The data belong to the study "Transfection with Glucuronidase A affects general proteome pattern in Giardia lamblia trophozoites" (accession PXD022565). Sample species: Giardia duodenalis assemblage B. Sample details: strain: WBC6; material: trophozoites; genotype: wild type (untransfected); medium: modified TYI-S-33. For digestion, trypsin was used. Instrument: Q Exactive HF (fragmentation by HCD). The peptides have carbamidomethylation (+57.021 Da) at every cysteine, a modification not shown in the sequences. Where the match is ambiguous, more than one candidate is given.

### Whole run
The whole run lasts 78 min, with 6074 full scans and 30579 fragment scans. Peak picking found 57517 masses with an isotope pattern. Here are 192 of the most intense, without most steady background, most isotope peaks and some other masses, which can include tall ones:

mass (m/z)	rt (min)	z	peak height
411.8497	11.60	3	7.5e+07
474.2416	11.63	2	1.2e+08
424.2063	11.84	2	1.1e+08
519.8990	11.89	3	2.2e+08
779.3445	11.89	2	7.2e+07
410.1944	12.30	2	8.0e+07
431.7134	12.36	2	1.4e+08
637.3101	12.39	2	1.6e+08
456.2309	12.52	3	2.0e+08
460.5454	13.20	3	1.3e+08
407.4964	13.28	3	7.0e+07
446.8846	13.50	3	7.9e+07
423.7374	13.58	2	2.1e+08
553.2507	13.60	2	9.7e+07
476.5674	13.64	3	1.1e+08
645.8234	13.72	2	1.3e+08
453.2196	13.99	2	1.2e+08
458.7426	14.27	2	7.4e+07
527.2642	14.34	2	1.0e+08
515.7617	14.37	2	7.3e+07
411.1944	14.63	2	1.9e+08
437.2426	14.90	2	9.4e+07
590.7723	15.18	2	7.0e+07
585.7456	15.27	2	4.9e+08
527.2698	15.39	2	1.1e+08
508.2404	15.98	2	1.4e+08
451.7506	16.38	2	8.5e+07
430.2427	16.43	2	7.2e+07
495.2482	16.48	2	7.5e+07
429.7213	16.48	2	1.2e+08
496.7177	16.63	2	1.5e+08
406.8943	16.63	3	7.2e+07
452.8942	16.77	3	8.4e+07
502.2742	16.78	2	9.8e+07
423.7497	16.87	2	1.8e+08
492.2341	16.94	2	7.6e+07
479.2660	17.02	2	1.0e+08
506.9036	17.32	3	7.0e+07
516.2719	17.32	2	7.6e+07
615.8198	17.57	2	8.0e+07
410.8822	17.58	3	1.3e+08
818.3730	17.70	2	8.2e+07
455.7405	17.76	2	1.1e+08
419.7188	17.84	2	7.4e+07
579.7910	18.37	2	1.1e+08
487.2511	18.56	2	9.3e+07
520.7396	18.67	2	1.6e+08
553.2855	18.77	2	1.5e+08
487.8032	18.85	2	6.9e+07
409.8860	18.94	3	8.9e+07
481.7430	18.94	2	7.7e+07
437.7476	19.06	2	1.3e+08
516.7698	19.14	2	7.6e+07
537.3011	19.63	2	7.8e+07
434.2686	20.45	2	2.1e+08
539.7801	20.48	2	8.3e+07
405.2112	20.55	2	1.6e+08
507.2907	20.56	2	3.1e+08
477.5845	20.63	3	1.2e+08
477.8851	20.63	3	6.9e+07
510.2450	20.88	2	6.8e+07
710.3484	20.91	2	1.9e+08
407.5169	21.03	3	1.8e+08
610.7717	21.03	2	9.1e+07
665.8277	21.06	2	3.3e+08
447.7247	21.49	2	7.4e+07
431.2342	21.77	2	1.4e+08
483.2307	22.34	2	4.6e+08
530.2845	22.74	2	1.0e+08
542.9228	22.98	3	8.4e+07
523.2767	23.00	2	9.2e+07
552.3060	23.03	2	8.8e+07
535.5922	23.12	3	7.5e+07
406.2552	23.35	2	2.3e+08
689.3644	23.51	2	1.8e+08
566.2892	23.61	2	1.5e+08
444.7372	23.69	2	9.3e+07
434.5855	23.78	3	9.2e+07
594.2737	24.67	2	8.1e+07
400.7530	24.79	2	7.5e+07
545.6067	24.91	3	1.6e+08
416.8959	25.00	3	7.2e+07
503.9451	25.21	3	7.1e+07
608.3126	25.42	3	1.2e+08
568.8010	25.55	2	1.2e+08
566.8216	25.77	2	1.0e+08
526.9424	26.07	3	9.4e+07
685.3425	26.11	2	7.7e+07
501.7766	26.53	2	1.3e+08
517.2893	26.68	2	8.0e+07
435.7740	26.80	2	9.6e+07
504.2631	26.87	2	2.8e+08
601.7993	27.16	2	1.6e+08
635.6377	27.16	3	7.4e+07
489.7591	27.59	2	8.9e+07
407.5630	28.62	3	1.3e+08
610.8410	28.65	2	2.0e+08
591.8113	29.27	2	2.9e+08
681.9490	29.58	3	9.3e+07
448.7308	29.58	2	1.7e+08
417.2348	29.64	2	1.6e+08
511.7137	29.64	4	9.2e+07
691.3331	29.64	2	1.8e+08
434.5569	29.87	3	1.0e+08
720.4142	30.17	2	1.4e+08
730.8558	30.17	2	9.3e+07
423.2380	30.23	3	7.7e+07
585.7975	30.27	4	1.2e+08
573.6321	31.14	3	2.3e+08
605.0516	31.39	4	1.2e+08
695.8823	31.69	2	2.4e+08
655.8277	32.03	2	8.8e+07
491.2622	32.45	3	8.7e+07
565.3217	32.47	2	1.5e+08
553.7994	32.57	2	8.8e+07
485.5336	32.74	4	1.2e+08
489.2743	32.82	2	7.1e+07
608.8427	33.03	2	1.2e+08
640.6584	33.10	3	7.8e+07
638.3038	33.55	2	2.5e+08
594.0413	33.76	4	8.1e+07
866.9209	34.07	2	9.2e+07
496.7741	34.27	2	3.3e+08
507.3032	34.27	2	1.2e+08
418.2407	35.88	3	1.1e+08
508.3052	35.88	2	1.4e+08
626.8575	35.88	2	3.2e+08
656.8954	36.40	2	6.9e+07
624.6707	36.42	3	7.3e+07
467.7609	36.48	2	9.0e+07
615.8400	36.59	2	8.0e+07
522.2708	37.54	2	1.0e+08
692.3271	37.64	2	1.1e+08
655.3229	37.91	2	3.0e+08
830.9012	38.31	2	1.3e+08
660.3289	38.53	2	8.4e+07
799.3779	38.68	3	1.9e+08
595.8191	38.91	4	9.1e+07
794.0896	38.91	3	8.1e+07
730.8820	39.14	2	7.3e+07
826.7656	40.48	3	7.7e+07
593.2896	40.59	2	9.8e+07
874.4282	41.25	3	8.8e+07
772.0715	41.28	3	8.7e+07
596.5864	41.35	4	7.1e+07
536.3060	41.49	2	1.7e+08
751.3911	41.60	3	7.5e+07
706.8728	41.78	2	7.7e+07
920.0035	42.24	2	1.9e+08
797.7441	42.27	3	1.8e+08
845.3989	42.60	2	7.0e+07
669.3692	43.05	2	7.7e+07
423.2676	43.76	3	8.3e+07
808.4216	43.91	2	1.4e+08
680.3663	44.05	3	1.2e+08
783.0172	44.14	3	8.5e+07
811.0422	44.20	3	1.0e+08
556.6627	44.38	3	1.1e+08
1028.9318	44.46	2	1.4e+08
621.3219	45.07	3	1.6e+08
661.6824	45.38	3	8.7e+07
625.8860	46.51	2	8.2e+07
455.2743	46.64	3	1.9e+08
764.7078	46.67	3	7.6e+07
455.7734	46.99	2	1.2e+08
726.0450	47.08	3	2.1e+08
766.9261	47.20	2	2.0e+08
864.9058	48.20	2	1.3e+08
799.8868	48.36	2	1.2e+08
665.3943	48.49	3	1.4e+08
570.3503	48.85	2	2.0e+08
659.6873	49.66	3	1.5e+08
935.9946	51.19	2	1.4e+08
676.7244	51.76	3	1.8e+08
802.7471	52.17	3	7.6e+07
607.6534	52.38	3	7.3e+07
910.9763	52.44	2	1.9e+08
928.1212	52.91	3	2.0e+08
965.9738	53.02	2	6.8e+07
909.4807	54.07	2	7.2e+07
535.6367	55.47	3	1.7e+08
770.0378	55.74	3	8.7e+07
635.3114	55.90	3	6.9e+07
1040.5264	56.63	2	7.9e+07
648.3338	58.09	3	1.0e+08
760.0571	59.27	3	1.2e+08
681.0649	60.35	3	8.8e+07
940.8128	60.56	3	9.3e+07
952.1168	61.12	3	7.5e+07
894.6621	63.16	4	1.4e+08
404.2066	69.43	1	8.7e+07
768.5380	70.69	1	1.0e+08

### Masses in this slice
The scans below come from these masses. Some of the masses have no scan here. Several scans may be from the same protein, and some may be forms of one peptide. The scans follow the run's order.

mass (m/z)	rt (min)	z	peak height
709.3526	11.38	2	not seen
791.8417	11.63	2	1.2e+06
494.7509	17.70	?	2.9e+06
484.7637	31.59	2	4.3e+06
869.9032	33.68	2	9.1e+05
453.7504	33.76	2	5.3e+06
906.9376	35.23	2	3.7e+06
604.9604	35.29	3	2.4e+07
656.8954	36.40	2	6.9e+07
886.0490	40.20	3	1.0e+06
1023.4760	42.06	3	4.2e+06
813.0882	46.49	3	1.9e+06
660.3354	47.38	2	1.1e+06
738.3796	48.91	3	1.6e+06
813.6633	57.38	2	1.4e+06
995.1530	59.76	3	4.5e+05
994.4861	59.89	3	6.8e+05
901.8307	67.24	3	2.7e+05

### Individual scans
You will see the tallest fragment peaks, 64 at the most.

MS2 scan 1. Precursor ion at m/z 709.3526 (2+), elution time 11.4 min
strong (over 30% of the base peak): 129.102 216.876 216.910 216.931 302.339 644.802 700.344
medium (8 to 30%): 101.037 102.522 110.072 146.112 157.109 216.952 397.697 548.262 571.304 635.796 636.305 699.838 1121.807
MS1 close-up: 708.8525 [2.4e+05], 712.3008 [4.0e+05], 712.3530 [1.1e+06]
Fragment annotation: 548.262 = y4 | 157.109 = y1-18 | 700.344 = parent-18^2
Peptide call: RSPSQVSQVCNR
P(correct): 60%

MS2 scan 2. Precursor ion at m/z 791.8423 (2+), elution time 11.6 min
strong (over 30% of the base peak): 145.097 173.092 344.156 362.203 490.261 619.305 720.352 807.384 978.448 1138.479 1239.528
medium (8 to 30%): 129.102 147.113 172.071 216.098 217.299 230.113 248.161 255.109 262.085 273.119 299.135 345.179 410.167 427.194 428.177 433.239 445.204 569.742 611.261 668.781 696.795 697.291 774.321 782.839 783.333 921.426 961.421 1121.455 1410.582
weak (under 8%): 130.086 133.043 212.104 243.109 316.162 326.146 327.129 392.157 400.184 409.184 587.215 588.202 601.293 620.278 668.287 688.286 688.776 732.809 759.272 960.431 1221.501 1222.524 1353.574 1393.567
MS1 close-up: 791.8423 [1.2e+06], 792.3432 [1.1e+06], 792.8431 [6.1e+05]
Fragment annotation: 147.113 = y1 +K | 248.161 = y2 +T | 362.203 = y3 +N | 433.239 = y4 +A | 490.261 = y5 +G | 619.305 = y6 +E | 720.352 = y7 +T | 807.384 = y8 +S | 921.426 = y9 +N | 978.448 = y10 +G | 1138.479 = y11 +C | 569.742 = y11^2 | 1239.528 = y12 +T | 1353.574 = y13 +N | 1410.582 = y14 +G | 173.092 = b2 +TA | 230.113 = b3 +G | 344.156 = b4 +N | 445.204 = b5 +T | 129.102 = y1-18 | 130.086 = y1-17 | 345.179 = y3-17 | 601.293 = y6-18 | 960.431 = y10-18 | 961.421 = y10-17 | 1121.455 = y11-17 | 611.261 = y12-18^2 | 668.287 = y13-18^2 | 668.781 = y13-17^2 | 1393.567 = y14-17 | 696.795 = y14-18^2 | 697.291 = y14-17^2 | 732.809 = y15-17^2 | 212.104 = b3-18 | 326.146 = b4-18 | 327.129 = b4-17 | 427.194 = b5-18 | 428.177 = b5-17 | 588.202 = b6-17 | 759.272 = b8-17 | 145.097 = a2 | 316.162 = a4 | 782.839 = parent-18^2 | 783.333 = parent-17^2 | 172.071 = int. GN | 216.098 = int. NT | 243.109 = int. AGN | 255.109 = int. GNT-18 | 262.085 = int. TC | 273.119 = int. GNT | 133.043 = C(cam) immonium
Peptide call: TAGNTCGNSTEGANTK
P(correct): 99%

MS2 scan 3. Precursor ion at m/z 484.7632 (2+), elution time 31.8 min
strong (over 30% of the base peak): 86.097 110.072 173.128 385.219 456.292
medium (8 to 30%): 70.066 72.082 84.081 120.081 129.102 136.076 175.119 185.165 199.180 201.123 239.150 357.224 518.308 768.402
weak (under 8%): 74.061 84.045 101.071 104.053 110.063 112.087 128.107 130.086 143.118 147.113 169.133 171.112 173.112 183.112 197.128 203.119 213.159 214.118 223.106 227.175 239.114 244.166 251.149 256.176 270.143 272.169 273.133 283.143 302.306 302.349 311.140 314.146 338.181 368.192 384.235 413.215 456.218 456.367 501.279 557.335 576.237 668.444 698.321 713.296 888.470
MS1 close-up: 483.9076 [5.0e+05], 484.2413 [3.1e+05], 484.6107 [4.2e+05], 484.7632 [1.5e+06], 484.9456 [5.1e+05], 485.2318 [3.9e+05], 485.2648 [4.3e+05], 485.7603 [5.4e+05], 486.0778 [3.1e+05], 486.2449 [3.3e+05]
Fragment annotation: 175.119 = y1 +R | 518.308 = y4 +PVF | 768.402 = y6 +SY | 201.123 = b2 +TV | 501.279 = y4-17 | 251.149 = y4-17^2 | 183.112 = b2-18 | 270.143 = b3-18 | 74.061 = a1 | 173.128 = a2 | 70.066 = P immonium | 72.082 = V immonium | 112.087 = R-17 immonium | 120.081 = F immonium | 136.076 = Y immonium
Peptide call: TVSYPVFR
P(correct): 90%

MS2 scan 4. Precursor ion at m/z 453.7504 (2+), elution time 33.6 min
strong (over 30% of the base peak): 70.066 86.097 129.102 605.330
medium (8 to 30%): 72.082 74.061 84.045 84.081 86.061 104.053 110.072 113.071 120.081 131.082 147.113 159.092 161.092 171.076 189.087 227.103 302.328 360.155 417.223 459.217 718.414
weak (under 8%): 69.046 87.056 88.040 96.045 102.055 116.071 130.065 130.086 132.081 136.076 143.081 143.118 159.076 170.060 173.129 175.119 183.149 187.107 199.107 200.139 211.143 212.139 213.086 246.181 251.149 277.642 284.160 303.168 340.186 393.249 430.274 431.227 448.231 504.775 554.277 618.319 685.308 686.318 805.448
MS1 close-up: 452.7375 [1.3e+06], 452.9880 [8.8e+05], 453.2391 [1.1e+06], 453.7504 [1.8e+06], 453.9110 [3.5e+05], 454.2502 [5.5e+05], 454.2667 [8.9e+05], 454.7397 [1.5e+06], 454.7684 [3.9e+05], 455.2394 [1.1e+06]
Fragment annotation: 147.113 = y1 +K | 246.181 = y2 +V | 393.249 = y3 +F | 605.330 = y5 +PD | 303.168 = y5^2 | 718.414 = y6 +L | 805.448 = y7 +S | 189.087 = b2 +TS | 129.102 = y1-18 | 130.086 = y1-17 | 171.076 = b2-18 | 284.160 = b3-18 | 74.061 = a1 | 161.092 = a2 | 183.149 = int. LP-28 | 211.143 = int. LP | 213.086 = int. PD | 360.155 = int. PDF | 70.066 = P immonium | 72.082 = V immonium | 84.081 = K-17 immonium | 86.097 = L/I immonium | 88.040 = D immonium | 120.081 = F immonium
Peptide call: TSLPDFVK
P(correct): 99%

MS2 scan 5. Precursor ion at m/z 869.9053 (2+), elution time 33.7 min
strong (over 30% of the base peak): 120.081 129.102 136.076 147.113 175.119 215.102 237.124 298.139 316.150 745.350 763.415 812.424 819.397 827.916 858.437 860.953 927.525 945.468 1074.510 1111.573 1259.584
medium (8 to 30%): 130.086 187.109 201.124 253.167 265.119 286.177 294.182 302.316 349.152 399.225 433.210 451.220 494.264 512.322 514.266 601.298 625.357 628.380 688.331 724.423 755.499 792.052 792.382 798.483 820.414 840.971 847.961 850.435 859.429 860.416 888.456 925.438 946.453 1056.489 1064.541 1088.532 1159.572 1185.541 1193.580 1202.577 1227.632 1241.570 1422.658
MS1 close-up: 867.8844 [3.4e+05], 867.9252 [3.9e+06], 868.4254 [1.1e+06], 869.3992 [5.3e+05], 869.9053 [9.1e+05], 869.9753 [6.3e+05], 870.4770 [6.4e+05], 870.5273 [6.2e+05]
Fragment annotation: 147.113 = y1 +K | 294.182 = y2 +F | 514.266 = y4 +GY | 601.298 = y5 +S | 688.331 = y6 +S | 745.350 = y7 +G | 858.437 = y8 +L | 945.468 = y9 +S | 1074.510 = y10 +E | 1202.577 = y11 +Q | 1259.584 = y12 +G | 1422.658 = y13 +Y | 215.102 = b2 +VD | 316.150 = b3 +T | 129.102 = y1-18 | 130.086 = y1-17 | 1185.541 = y11-17 | 1241.570 = y12-18 | 298.139 = b3-18 | 187.109 = a2 | 201.124 = int. SL | 237.124 = int. TY-28 | 265.119 = int. TY | 349.152 = int. YGQ | 120.081 = F immonium | 136.076 = Y immonium
Peptide call: VDTYGQESLGSSGYFK as its M+1 isotope
P(correct): 99%

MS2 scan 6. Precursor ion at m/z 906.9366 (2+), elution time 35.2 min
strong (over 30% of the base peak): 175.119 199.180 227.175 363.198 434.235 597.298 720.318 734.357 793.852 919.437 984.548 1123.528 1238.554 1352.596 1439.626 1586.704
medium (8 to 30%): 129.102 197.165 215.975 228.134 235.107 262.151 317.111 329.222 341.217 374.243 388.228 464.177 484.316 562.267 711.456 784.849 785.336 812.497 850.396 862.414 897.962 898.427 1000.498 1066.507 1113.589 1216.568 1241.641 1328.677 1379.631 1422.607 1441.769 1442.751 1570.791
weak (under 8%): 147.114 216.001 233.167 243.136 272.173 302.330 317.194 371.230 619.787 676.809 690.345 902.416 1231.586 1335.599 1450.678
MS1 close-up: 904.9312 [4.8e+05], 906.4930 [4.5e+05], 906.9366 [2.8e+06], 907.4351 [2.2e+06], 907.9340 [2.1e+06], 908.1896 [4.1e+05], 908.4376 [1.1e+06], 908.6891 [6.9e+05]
Fragment annotation: 175.119 = y1 +R | 262.151 = y2 +S | 363.198 = y3 +T | 434.235 = y4 +A | 597.298 = y5 +Y | 734.357 = y6 +H | 862.414 = y7 +Q | 919.437 = y8 +G | 1066.507 = y9 +F | 1123.528 = y10 +G | 562.267 = y10^2 | 1238.554 = y11 +D | 619.787 = y11^2 | 1352.596 = y12 +N | 1439.626 = y13 +S | 720.318 = y13^2 | 1586.704 = y14 +F | 793.852 = y14^2 | 850.396 = y15^2 +L | 227.175 = b2 +IL | 374.243 = b3 +F | 690.345 = b6 +SND | 1216.568 = b11 | 1379.631 = b12 +Y | 1450.678 = b13 +A | 902.416 = y8-17 | 1422.607 = y13-17 | 784.849 = y14-18^2 | 785.336 = y14-17^2 | 199.180 = a2 | 898.427 = parent-17^2 | 235.107 = int. FS | 317.111 = int. SND | 464.177 = int. FSND
Peptide call: ILFSNDGFGQHYATSR
P(correct): 99%
Apparently also in the isolation window: KIELSQEGDTPLIAAAR/2 at m/z 906.50, with 317.194 = y3 | 371.230 = b3 | 388.228 = y4 | 484.316 = b4 | 812.497 = y8 | 984.548 = y10 | 1000.498 = b9 | 1113.589 = y11 | 1241.641 = y12 | 1328.677 = y13 | 1441.769 = y14

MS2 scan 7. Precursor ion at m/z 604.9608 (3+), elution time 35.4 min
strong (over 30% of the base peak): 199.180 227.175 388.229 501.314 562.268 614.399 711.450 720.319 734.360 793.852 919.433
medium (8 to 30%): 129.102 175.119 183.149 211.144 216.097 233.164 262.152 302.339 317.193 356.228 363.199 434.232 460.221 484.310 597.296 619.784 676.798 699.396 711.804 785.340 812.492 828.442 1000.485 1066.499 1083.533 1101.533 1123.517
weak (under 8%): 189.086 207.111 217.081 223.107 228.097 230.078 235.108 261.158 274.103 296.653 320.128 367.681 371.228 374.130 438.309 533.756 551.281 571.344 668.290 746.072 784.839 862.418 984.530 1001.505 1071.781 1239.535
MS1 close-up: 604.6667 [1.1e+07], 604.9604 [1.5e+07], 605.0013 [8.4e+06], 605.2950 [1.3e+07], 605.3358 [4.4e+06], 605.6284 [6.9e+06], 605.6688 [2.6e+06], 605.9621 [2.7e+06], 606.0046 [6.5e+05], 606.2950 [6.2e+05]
Same neutral mass as scan 6, at another charge and at about the same time. The peaks in common include scan 6's y7, y8, y9, y10, y10^2, y11^2, y13^2 and y14^2.
Fragment annotation: 175.119 = y1 +R | 262.152 = y2 +S | 363.199 = y3 +T | 434.232 = y4 +A | 597.296 = y5 +Y | 734.360 = y6 +H | 367.681 = y6^2 | 862.418 = y7 +Q | 919.433 = y8 +G | 460.221 = y8^2 | 1066.499 = y9 +F | 533.756 = y9^2 | 1123.517 = y10 +G | 562.268 = y10^2 | 619.784 = y11^2 +D | 676.798 = y12^2 +N | 720.319 = y13^2 +S | 793.852 = y14^2 +F | 227.175 = b2 +IL | 668.290 = y12-17^2 | 711.804 = y13-17^2 | 784.839 = y14-18^2 | 785.340 = y14-17^2 | 356.228 = b3-18 | 199.180 = a2 | 189.086 = int. TS | 207.111 = int. FS-28 | 230.078 = int. ND | 233.164 = int. LF-28 | 235.108 = int. FS | 261.158 = int. LF | 374.130 = int. SNDG
Peptide call: ILFSNDGFGQHYATSR
P(correct): 99%

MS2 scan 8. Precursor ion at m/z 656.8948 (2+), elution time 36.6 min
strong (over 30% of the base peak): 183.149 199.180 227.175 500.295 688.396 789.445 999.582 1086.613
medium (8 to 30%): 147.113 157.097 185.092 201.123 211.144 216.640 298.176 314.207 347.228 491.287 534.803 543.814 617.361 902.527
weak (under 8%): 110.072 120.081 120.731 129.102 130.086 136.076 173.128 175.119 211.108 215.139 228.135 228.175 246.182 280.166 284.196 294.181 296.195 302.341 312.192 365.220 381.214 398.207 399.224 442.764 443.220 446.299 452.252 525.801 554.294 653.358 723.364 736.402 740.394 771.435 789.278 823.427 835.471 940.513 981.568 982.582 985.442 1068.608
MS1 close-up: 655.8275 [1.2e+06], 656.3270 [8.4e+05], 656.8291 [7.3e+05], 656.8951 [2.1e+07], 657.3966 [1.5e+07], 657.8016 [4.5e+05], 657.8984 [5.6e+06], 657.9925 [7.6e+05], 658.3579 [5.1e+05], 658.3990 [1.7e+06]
Fragment annotation: 147.113 = y1 +K | 246.182 = y2 +V | 347.228 = y3 +T | 446.299 = y4 +V | 617.361 = y6 +GN | 688.396 = y7 +A | 789.445 = y8 +T | 902.527 = y9 +L | 999.582 = y10 +P | 500.295 = y10^2 | 1086.613 = y11 +S | 543.814 = y11^2 | 227.175 = b2 +II | 314.207 = b3 +S | 129.102 = y1-18 | 130.086 = y1-17 | 771.435 = y8-18 | 442.764 = y9-18^2 | 981.568 = y10-18 | 491.287 = y10-18^2 | 1068.608 = y11-18 | 534.803 = y11-18^2 | 296.195 = b3-18 | 199.180 = a2 | 157.097 = int. SP-28 | 173.128 = int. IS-28 | 183.149 = int. PL-28 | 185.092 = int. SP | 201.123 = int. IS | 211.144 = int. PL | 215.139 = int. LT | 280.166 = int. ISP-18 | 294.181 = int. PLT-18 | 298.176 = int. ISP | 312.192 = int. PLT | 399.224 = int. SPLT | 554.294 = int. PLTAGN
Peptide call: IISPLTAGNVTVK
P(correct): 99%

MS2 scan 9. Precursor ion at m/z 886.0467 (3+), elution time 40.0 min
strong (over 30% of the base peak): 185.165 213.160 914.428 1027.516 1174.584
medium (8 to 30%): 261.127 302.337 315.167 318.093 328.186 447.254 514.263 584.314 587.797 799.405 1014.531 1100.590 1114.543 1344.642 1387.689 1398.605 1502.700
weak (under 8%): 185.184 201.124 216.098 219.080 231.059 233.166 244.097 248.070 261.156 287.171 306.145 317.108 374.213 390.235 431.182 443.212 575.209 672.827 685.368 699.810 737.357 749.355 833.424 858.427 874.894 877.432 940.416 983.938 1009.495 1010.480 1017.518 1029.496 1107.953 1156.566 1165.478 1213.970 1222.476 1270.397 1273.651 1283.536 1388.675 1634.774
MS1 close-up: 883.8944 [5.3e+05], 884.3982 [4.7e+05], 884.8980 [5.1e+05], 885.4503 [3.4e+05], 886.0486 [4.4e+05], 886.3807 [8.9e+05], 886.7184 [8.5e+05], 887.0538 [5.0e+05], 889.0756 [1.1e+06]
Fragment annotation: 390.235 = y4 | 447.254 = y5 +G | 584.314 = y6 +H | 685.368 = y7 +T | 799.405 = y8 +N | 914.428 = y9 +D | 1027.516 = y10 +I | 514.263 = y10^2 | 1174.584 = y11 +F | 587.797 = y11^2 | 1273.651 = y12 +V | 1387.689 = y13 +N | 1502.700 = y14 +D | 874.894 = y16^2 +DM | 940.416 = y17^2 +M | 983.938 = y18^2 +S | 1222.476 = y22^2 | 213.160 = b2 +LV | 328.186 = b3 +D | 443.212 = b4 +D | 1009.495 = y10-18 | 1010.480 = y10-17 | 1156.566 = y11-18 | 1213.970 = y22-17^2 | 185.165 = a2 | 216.098 = int. NT | 219.080 = int. SM | 231.059 = int. DD | 248.070 = int. SC | 318.093 = int. DDS
Peptide call: LVDDSCSMDMDNVFIDNTHGGSVK
P(correct): 99%

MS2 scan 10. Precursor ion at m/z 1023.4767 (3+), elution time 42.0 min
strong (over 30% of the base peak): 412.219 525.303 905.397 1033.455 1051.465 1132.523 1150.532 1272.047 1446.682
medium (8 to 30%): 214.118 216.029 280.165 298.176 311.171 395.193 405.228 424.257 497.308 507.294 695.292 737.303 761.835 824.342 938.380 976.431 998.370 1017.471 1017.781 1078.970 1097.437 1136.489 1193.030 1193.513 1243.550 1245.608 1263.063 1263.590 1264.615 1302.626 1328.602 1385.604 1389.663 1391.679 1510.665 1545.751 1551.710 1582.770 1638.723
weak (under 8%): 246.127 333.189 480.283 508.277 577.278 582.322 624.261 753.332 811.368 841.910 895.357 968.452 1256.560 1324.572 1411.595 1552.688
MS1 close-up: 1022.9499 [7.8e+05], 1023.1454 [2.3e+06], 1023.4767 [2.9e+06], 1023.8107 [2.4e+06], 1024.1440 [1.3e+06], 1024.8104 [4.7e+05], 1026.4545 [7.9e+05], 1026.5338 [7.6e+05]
Fragment annotation: 405.228 = y3 +VMR | 577.278 = y5 +GD | 737.303 = y6 +C | 905.397 = y8 +PA | 976.431 = y9 +A | 1033.455 = y10 +G | 1132.523 = y11 +V | 1245.608 = y12 +L | 1302.626 = y13 +G | 1389.663 = y14 +S | 1446.682 = y15 +G | 1545.751 = y16 +V | 841.910 = y17^2 +H | 1078.970 = y21^2 | 1136.489 = y22^2 +D | 1193.030 = y23^2 +L | 1243.550 = y24^2 +T | 1328.602 = y26^2 +IG | 298.176 = b3 +TPV | 412.219 = b4 +N | 525.303 = b5 +I | 582.322 = b6 +G | 1256.560 = b12 | 1385.604 = b13 +E | 761.835 = b14^2 +H | 811.368 = b15^2 +V | 968.452 = b19^2 | 1263.063 = y25-18^2 | 280.165 = b3-18 | 395.193 = b4-17 | 507.294 = b5-18 | 508.277 = b5-17 | 497.308 = a5 | 1017.471 = parent-17^3 | 214.118 = int. VN | 311.171 = int. PVN | 424.257 = int. PVNI
Peptide call: TPVNIGTLDDDDEHVGSGLVGAPACGDVMR as its M+1 isotope
P(correct): 99%
From: Iron-sulfur cluster assembly protein (QR46_3137, A0A132NS93)

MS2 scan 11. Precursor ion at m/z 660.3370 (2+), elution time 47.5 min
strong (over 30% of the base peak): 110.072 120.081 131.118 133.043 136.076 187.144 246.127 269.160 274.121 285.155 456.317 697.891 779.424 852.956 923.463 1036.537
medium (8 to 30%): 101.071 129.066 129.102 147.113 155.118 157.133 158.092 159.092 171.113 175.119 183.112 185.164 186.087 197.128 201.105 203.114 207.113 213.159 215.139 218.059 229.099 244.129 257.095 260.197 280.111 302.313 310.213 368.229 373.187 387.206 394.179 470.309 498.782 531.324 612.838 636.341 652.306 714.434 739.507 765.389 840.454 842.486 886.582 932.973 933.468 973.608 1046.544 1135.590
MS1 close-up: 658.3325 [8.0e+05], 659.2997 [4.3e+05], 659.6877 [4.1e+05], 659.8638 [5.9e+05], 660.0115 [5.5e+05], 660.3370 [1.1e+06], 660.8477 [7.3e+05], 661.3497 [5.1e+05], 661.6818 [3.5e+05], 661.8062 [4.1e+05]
Fragment annotation: 269.160 = y2 +HL | 368.229 = y3 +V | 933.468 = y8 | 1046.544 = y9 +L | 274.121 = b2 +CL | 387.206 = b3 +L | 133.043 = a1 | 246.127 = a2 | 110.072 = H immonium | 136.076 = Y immonium
Peptide call: CLLSDYTVVHL
P(correct): 90%
From: Hom-end-associated Hint domain-containing protein (QR46_3284, A0A132NRR5)
Apparently also in the isolation window: GAGCSFGLIPVLK/2 at m/z 659.86, with 129.066 = b2 | 147.113 = y1 | 186.087 = b3 | 260.197 = y2 | 456.317 = y4 | 739.507 = y7 | 973.608 = y9

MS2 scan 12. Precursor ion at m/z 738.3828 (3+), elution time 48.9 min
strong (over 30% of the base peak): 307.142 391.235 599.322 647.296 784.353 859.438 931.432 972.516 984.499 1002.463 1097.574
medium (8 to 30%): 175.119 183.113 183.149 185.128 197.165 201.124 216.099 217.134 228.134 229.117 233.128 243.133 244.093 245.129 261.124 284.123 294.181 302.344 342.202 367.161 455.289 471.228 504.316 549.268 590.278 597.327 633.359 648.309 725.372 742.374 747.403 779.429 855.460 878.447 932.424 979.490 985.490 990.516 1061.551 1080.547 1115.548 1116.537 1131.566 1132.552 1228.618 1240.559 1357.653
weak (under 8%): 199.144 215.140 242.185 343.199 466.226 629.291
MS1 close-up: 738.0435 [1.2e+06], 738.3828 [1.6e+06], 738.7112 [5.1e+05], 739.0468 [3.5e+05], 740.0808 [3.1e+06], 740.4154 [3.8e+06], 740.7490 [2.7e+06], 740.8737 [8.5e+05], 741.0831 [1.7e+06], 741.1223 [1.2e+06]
Fragment annotation: 307.142 = y2 +CK | 590.278 = y4 +PW | 647.296 = y5 +G | 784.353 = y6 +H | 931.432 = y7 +F | 1002.463 = y8 +A | 1115.548 = y9 +I | 1228.618 = y10 +L | 1357.653 = y11 +E | 242.185 = b2 +KI | 742.374 = b7 | 855.460 = b8 +L | 984.499 = b9 +E | 1097.574 = b10 +L | 1080.547 = b10-17 | 597.327 = b11-17^2
Peptide call: KINEAGELELIAFHGPWCK as its M+1 isotope
P(correct): 99%

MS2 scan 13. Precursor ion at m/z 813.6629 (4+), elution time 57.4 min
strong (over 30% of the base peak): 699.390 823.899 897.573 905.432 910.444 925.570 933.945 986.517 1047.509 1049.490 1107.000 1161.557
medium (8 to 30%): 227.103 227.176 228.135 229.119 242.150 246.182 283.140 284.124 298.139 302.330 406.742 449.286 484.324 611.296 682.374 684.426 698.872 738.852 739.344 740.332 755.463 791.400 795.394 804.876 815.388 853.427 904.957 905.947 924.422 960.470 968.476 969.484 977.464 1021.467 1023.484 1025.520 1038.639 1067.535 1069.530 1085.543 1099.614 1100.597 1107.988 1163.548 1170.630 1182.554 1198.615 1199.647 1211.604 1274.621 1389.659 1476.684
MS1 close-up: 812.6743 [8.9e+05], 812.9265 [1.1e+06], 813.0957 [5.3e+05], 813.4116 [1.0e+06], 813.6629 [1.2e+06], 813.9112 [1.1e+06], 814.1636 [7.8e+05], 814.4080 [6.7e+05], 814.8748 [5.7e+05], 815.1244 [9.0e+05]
Fragment annotation: 611.296 = y4 | 740.332 = y5 +E | 853.427 = y6 +L | 910.444 = y7 +G | 1047.509 = y8 +H | 1161.557 = y9 +N | 1274.621 = y10 +I | 1389.659 = y11 +D | 1476.684 = y12 +S | 738.852 = y12^2 | 795.394 = y13^2 +L | 823.899 = y14^2 +G | 905.432 = y15^2 +Y | 933.945 = y16^2 +G | 977.464 = y17^2 +S | 1049.490 = y19^2 +GS | 1107.000 = y20^2 +D | 1163.548 = y21^2 +L | 684.426 = b6 | 755.463 = b7 +A | 406.742 = b8^2 +G | 925.570 = b9 +I | 1038.639 = b10 +L | 815.388 = y14-17^2 | 897.573 = a9 | 227.176 = int. IL | 228.135 = int. IN | 229.119 = int. LD | 242.150 = int. LAG
Peptide call: IRGPFLAGILDGSSGYGLSDINHGLECYIR as its M+1 isotope
P(correct): 99%
From: Hom-end-associated Hint domain-containing protein (QR46_3284, A0A132NRR5)

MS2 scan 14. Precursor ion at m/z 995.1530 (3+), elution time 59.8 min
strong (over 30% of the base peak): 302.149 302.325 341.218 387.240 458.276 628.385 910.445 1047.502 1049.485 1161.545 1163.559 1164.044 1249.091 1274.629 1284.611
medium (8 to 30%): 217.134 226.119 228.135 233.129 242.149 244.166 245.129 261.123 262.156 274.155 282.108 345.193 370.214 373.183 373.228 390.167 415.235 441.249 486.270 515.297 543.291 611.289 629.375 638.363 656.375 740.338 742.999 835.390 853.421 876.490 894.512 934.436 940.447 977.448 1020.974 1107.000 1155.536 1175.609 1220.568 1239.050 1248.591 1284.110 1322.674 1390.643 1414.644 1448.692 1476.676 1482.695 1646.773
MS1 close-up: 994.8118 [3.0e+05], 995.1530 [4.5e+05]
Fragment annotation: 740.338 = y5 | 853.421 = y6 +L | 910.445 = y7 +G | 1047.502 = y8 +H | 1161.545 = y9 +N | 1274.629 = y10 +I | 1476.676 = y12 +SD | 1020.974 = y18^2 | 1049.485 = y19^2 +G | 1107.000 = y20^2 +D | 1248.591 = y23^2 +GIL | 1284.110 = y24^2 +A | 302.149 = b3 +GPF | 415.235 = b4 +L | 486.270 = b5 +A | 543.291 = b6 +G | 656.375 = b7 +I | 638.363 = b7-18 | 274.155 = a3 | 387.240 = a4 | 458.276 = a5 | 515.297 = a6 | 217.134 = int. PF-28 | 228.135 = int. IN | 242.149 = int. LAG | 245.129 = int. PF | 1249.091 = y23^2 iso1 | 1284.611 = y24^2 iso1
Peptide call: GPFLAGILDGSSGYGLSDINHGLECYIR as its M+2 isotope
P(correct): 99%
From: Hom-end-associated Hint domain-containing protein (QR46_3284, A0A132NRR5)

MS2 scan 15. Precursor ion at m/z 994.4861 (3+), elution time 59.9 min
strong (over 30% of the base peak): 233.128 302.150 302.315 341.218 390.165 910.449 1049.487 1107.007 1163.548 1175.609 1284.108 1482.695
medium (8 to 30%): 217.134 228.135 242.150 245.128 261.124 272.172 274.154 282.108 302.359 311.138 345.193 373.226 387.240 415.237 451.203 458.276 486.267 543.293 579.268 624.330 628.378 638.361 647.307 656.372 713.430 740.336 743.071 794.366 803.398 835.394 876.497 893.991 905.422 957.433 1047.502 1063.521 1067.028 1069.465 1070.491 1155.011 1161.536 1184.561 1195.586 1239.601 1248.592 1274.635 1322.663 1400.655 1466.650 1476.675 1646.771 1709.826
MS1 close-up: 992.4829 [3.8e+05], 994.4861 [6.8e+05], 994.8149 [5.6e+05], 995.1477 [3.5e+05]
Fragment annotation: 740.336 = y5 | 910.449 = y7 +GL | 1047.502 = y8 +H | 1161.536 = y9 +N | 1274.635 = y10 +I | 1476.675 = y12 +SD | 1646.771 = y14 +GL | 905.422 = y15^2 +Y | 1049.487 = y19^2 | 1107.007 = y20^2 +D | 1163.548 = y21^2 +L | 1248.592 = y23^2 +GI | 1284.108 = y24^2 +A | 302.150 = b3 +GPF | 415.237 = b4 +L | 486.267 = b5 +A | 543.293 = b6 +G | 656.372 = b7 +I | 1155.011 = y21-17^2 | 1239.601 = y23-18^2 | 638.361 = b7-18 | 274.154 = a3 | 387.240 = a4 | 458.276 = a5 | 628.378 = a7 | 242.150 = int. LAG
Peptide call: GPFLAGILDGSSGYGLSDINHGLECYIR
P(correct): 99%
From: Hom-end-associated Hint domain-containing protein (QR46_3284, A0A132NRR5)

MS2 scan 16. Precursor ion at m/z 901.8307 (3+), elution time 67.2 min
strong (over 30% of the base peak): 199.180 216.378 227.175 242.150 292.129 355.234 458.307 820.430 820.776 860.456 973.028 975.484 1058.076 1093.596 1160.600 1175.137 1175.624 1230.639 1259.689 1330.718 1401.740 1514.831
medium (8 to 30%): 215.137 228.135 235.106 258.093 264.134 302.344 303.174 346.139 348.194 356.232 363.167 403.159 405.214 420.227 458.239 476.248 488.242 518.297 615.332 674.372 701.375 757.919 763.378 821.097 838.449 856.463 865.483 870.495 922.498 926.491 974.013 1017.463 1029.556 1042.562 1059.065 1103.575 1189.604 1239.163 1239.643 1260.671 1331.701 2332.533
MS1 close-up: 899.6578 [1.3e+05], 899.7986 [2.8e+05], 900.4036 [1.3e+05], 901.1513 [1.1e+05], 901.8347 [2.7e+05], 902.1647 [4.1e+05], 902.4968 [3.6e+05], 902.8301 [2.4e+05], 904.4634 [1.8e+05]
Fragment annotation: 458.307 = y4 | 674.372 = y6 +TD | 860.456 = y7 +W | 975.484 = y8 +D | 488.242 = y8^2 | 1103.575 = y9 +K | 1160.600 = y10 +G | 1259.689 = y11 +V | 1330.718 = y12 +A | 1401.740 = y13 +A | 701.375 = y13^2 | 1514.831 = y14 +L | 757.919 = y14^2 | 973.028 = y18^2 | 1029.556 = y19^2 +L | 1058.076 = y20^2 +G | 1093.596 = y21^2 +A | 1175.137 = y22^2 +Y | 1239.163 = y23^2 +Q | 227.175 = b2 +IL | 355.234 = b3 +Q | 518.297 = b4 +Y | 922.498 = b18^2 | 856.463 = y16-17^2 | 1230.639 = y23-17^2 | 199.180 = a2 | 215.137 = int. LT | 228.135 = int. AVG | 235.106 = int. YA | 242.150 = int. LQ | 264.134 = int. QY-28 | 292.129 = int. QY | 363.167 = int. QYA | 403.159 = int. DWT | 405.214 = int. LQY | 476.248 = int. LQYA
Peptide call: ILQYAGLTDTLLAAVGKDWTDLAVR
P(correct): 99%

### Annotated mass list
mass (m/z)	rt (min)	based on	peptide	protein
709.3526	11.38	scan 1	RSPSQVSQVCNR (uncertain)	-
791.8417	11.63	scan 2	TAGNTCGNSTEGANTK	-
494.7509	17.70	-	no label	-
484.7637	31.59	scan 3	TVSYPVFR	-
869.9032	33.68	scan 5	VDTYGQESLGSSGYFK as its M+1 isotope	-
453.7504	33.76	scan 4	TSLPDFVK	-
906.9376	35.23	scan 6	ILFSNDGFGQHYATSR	-
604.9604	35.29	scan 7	ILFSNDGFGQHYATSR	-
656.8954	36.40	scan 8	IISPLTAGNVTVK	-
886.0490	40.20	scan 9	LVDDSCSMDMDNVFIDNTHGGSVK	-
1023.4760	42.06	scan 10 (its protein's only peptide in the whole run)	TPVNIGTLDDDDEHVGSGLVGAPACGDVMR as its M+1 isotope	Iron-sulfur cluster assembly protein (A0A132NS93) (rests on one peptide)
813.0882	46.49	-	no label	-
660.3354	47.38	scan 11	CLLSDYTVVHL	Hom-end-associated Hint domain-containing protein (A0A132NRR5)
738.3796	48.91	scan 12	KINEAGELELIAFHGPWCK as its M+1 isotope	-
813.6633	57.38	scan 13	IRGPFLAGILDGSSGYGLSDINHGLECYIR as its M+1 isotope	Hom-end-associated Hint domain-containing protein (A0A132NRR5)
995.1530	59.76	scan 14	GPFLAGILDGSSGYGLSDINHGLECYIR as its M+2 isotope	Hom-end-associated Hint domain-containing protein (A0A132NRR5)
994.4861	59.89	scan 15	GPFLAGILDGSSGYGLSDINHGLECYIR	Hom-end-associated Hint domain-containing protein (A0A132NRR5)
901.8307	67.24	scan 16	ILQYAGLTDTLLAAVGKDWTDLAVR	-

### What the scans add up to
- Scans 11, 13, 14 and 15: 3 peptides of Hom-end-associated Hint domain-containing protein (QR46_3284, A0A132NRR5). These scans cover residues 302-331 and 430-440 of its 440 residues.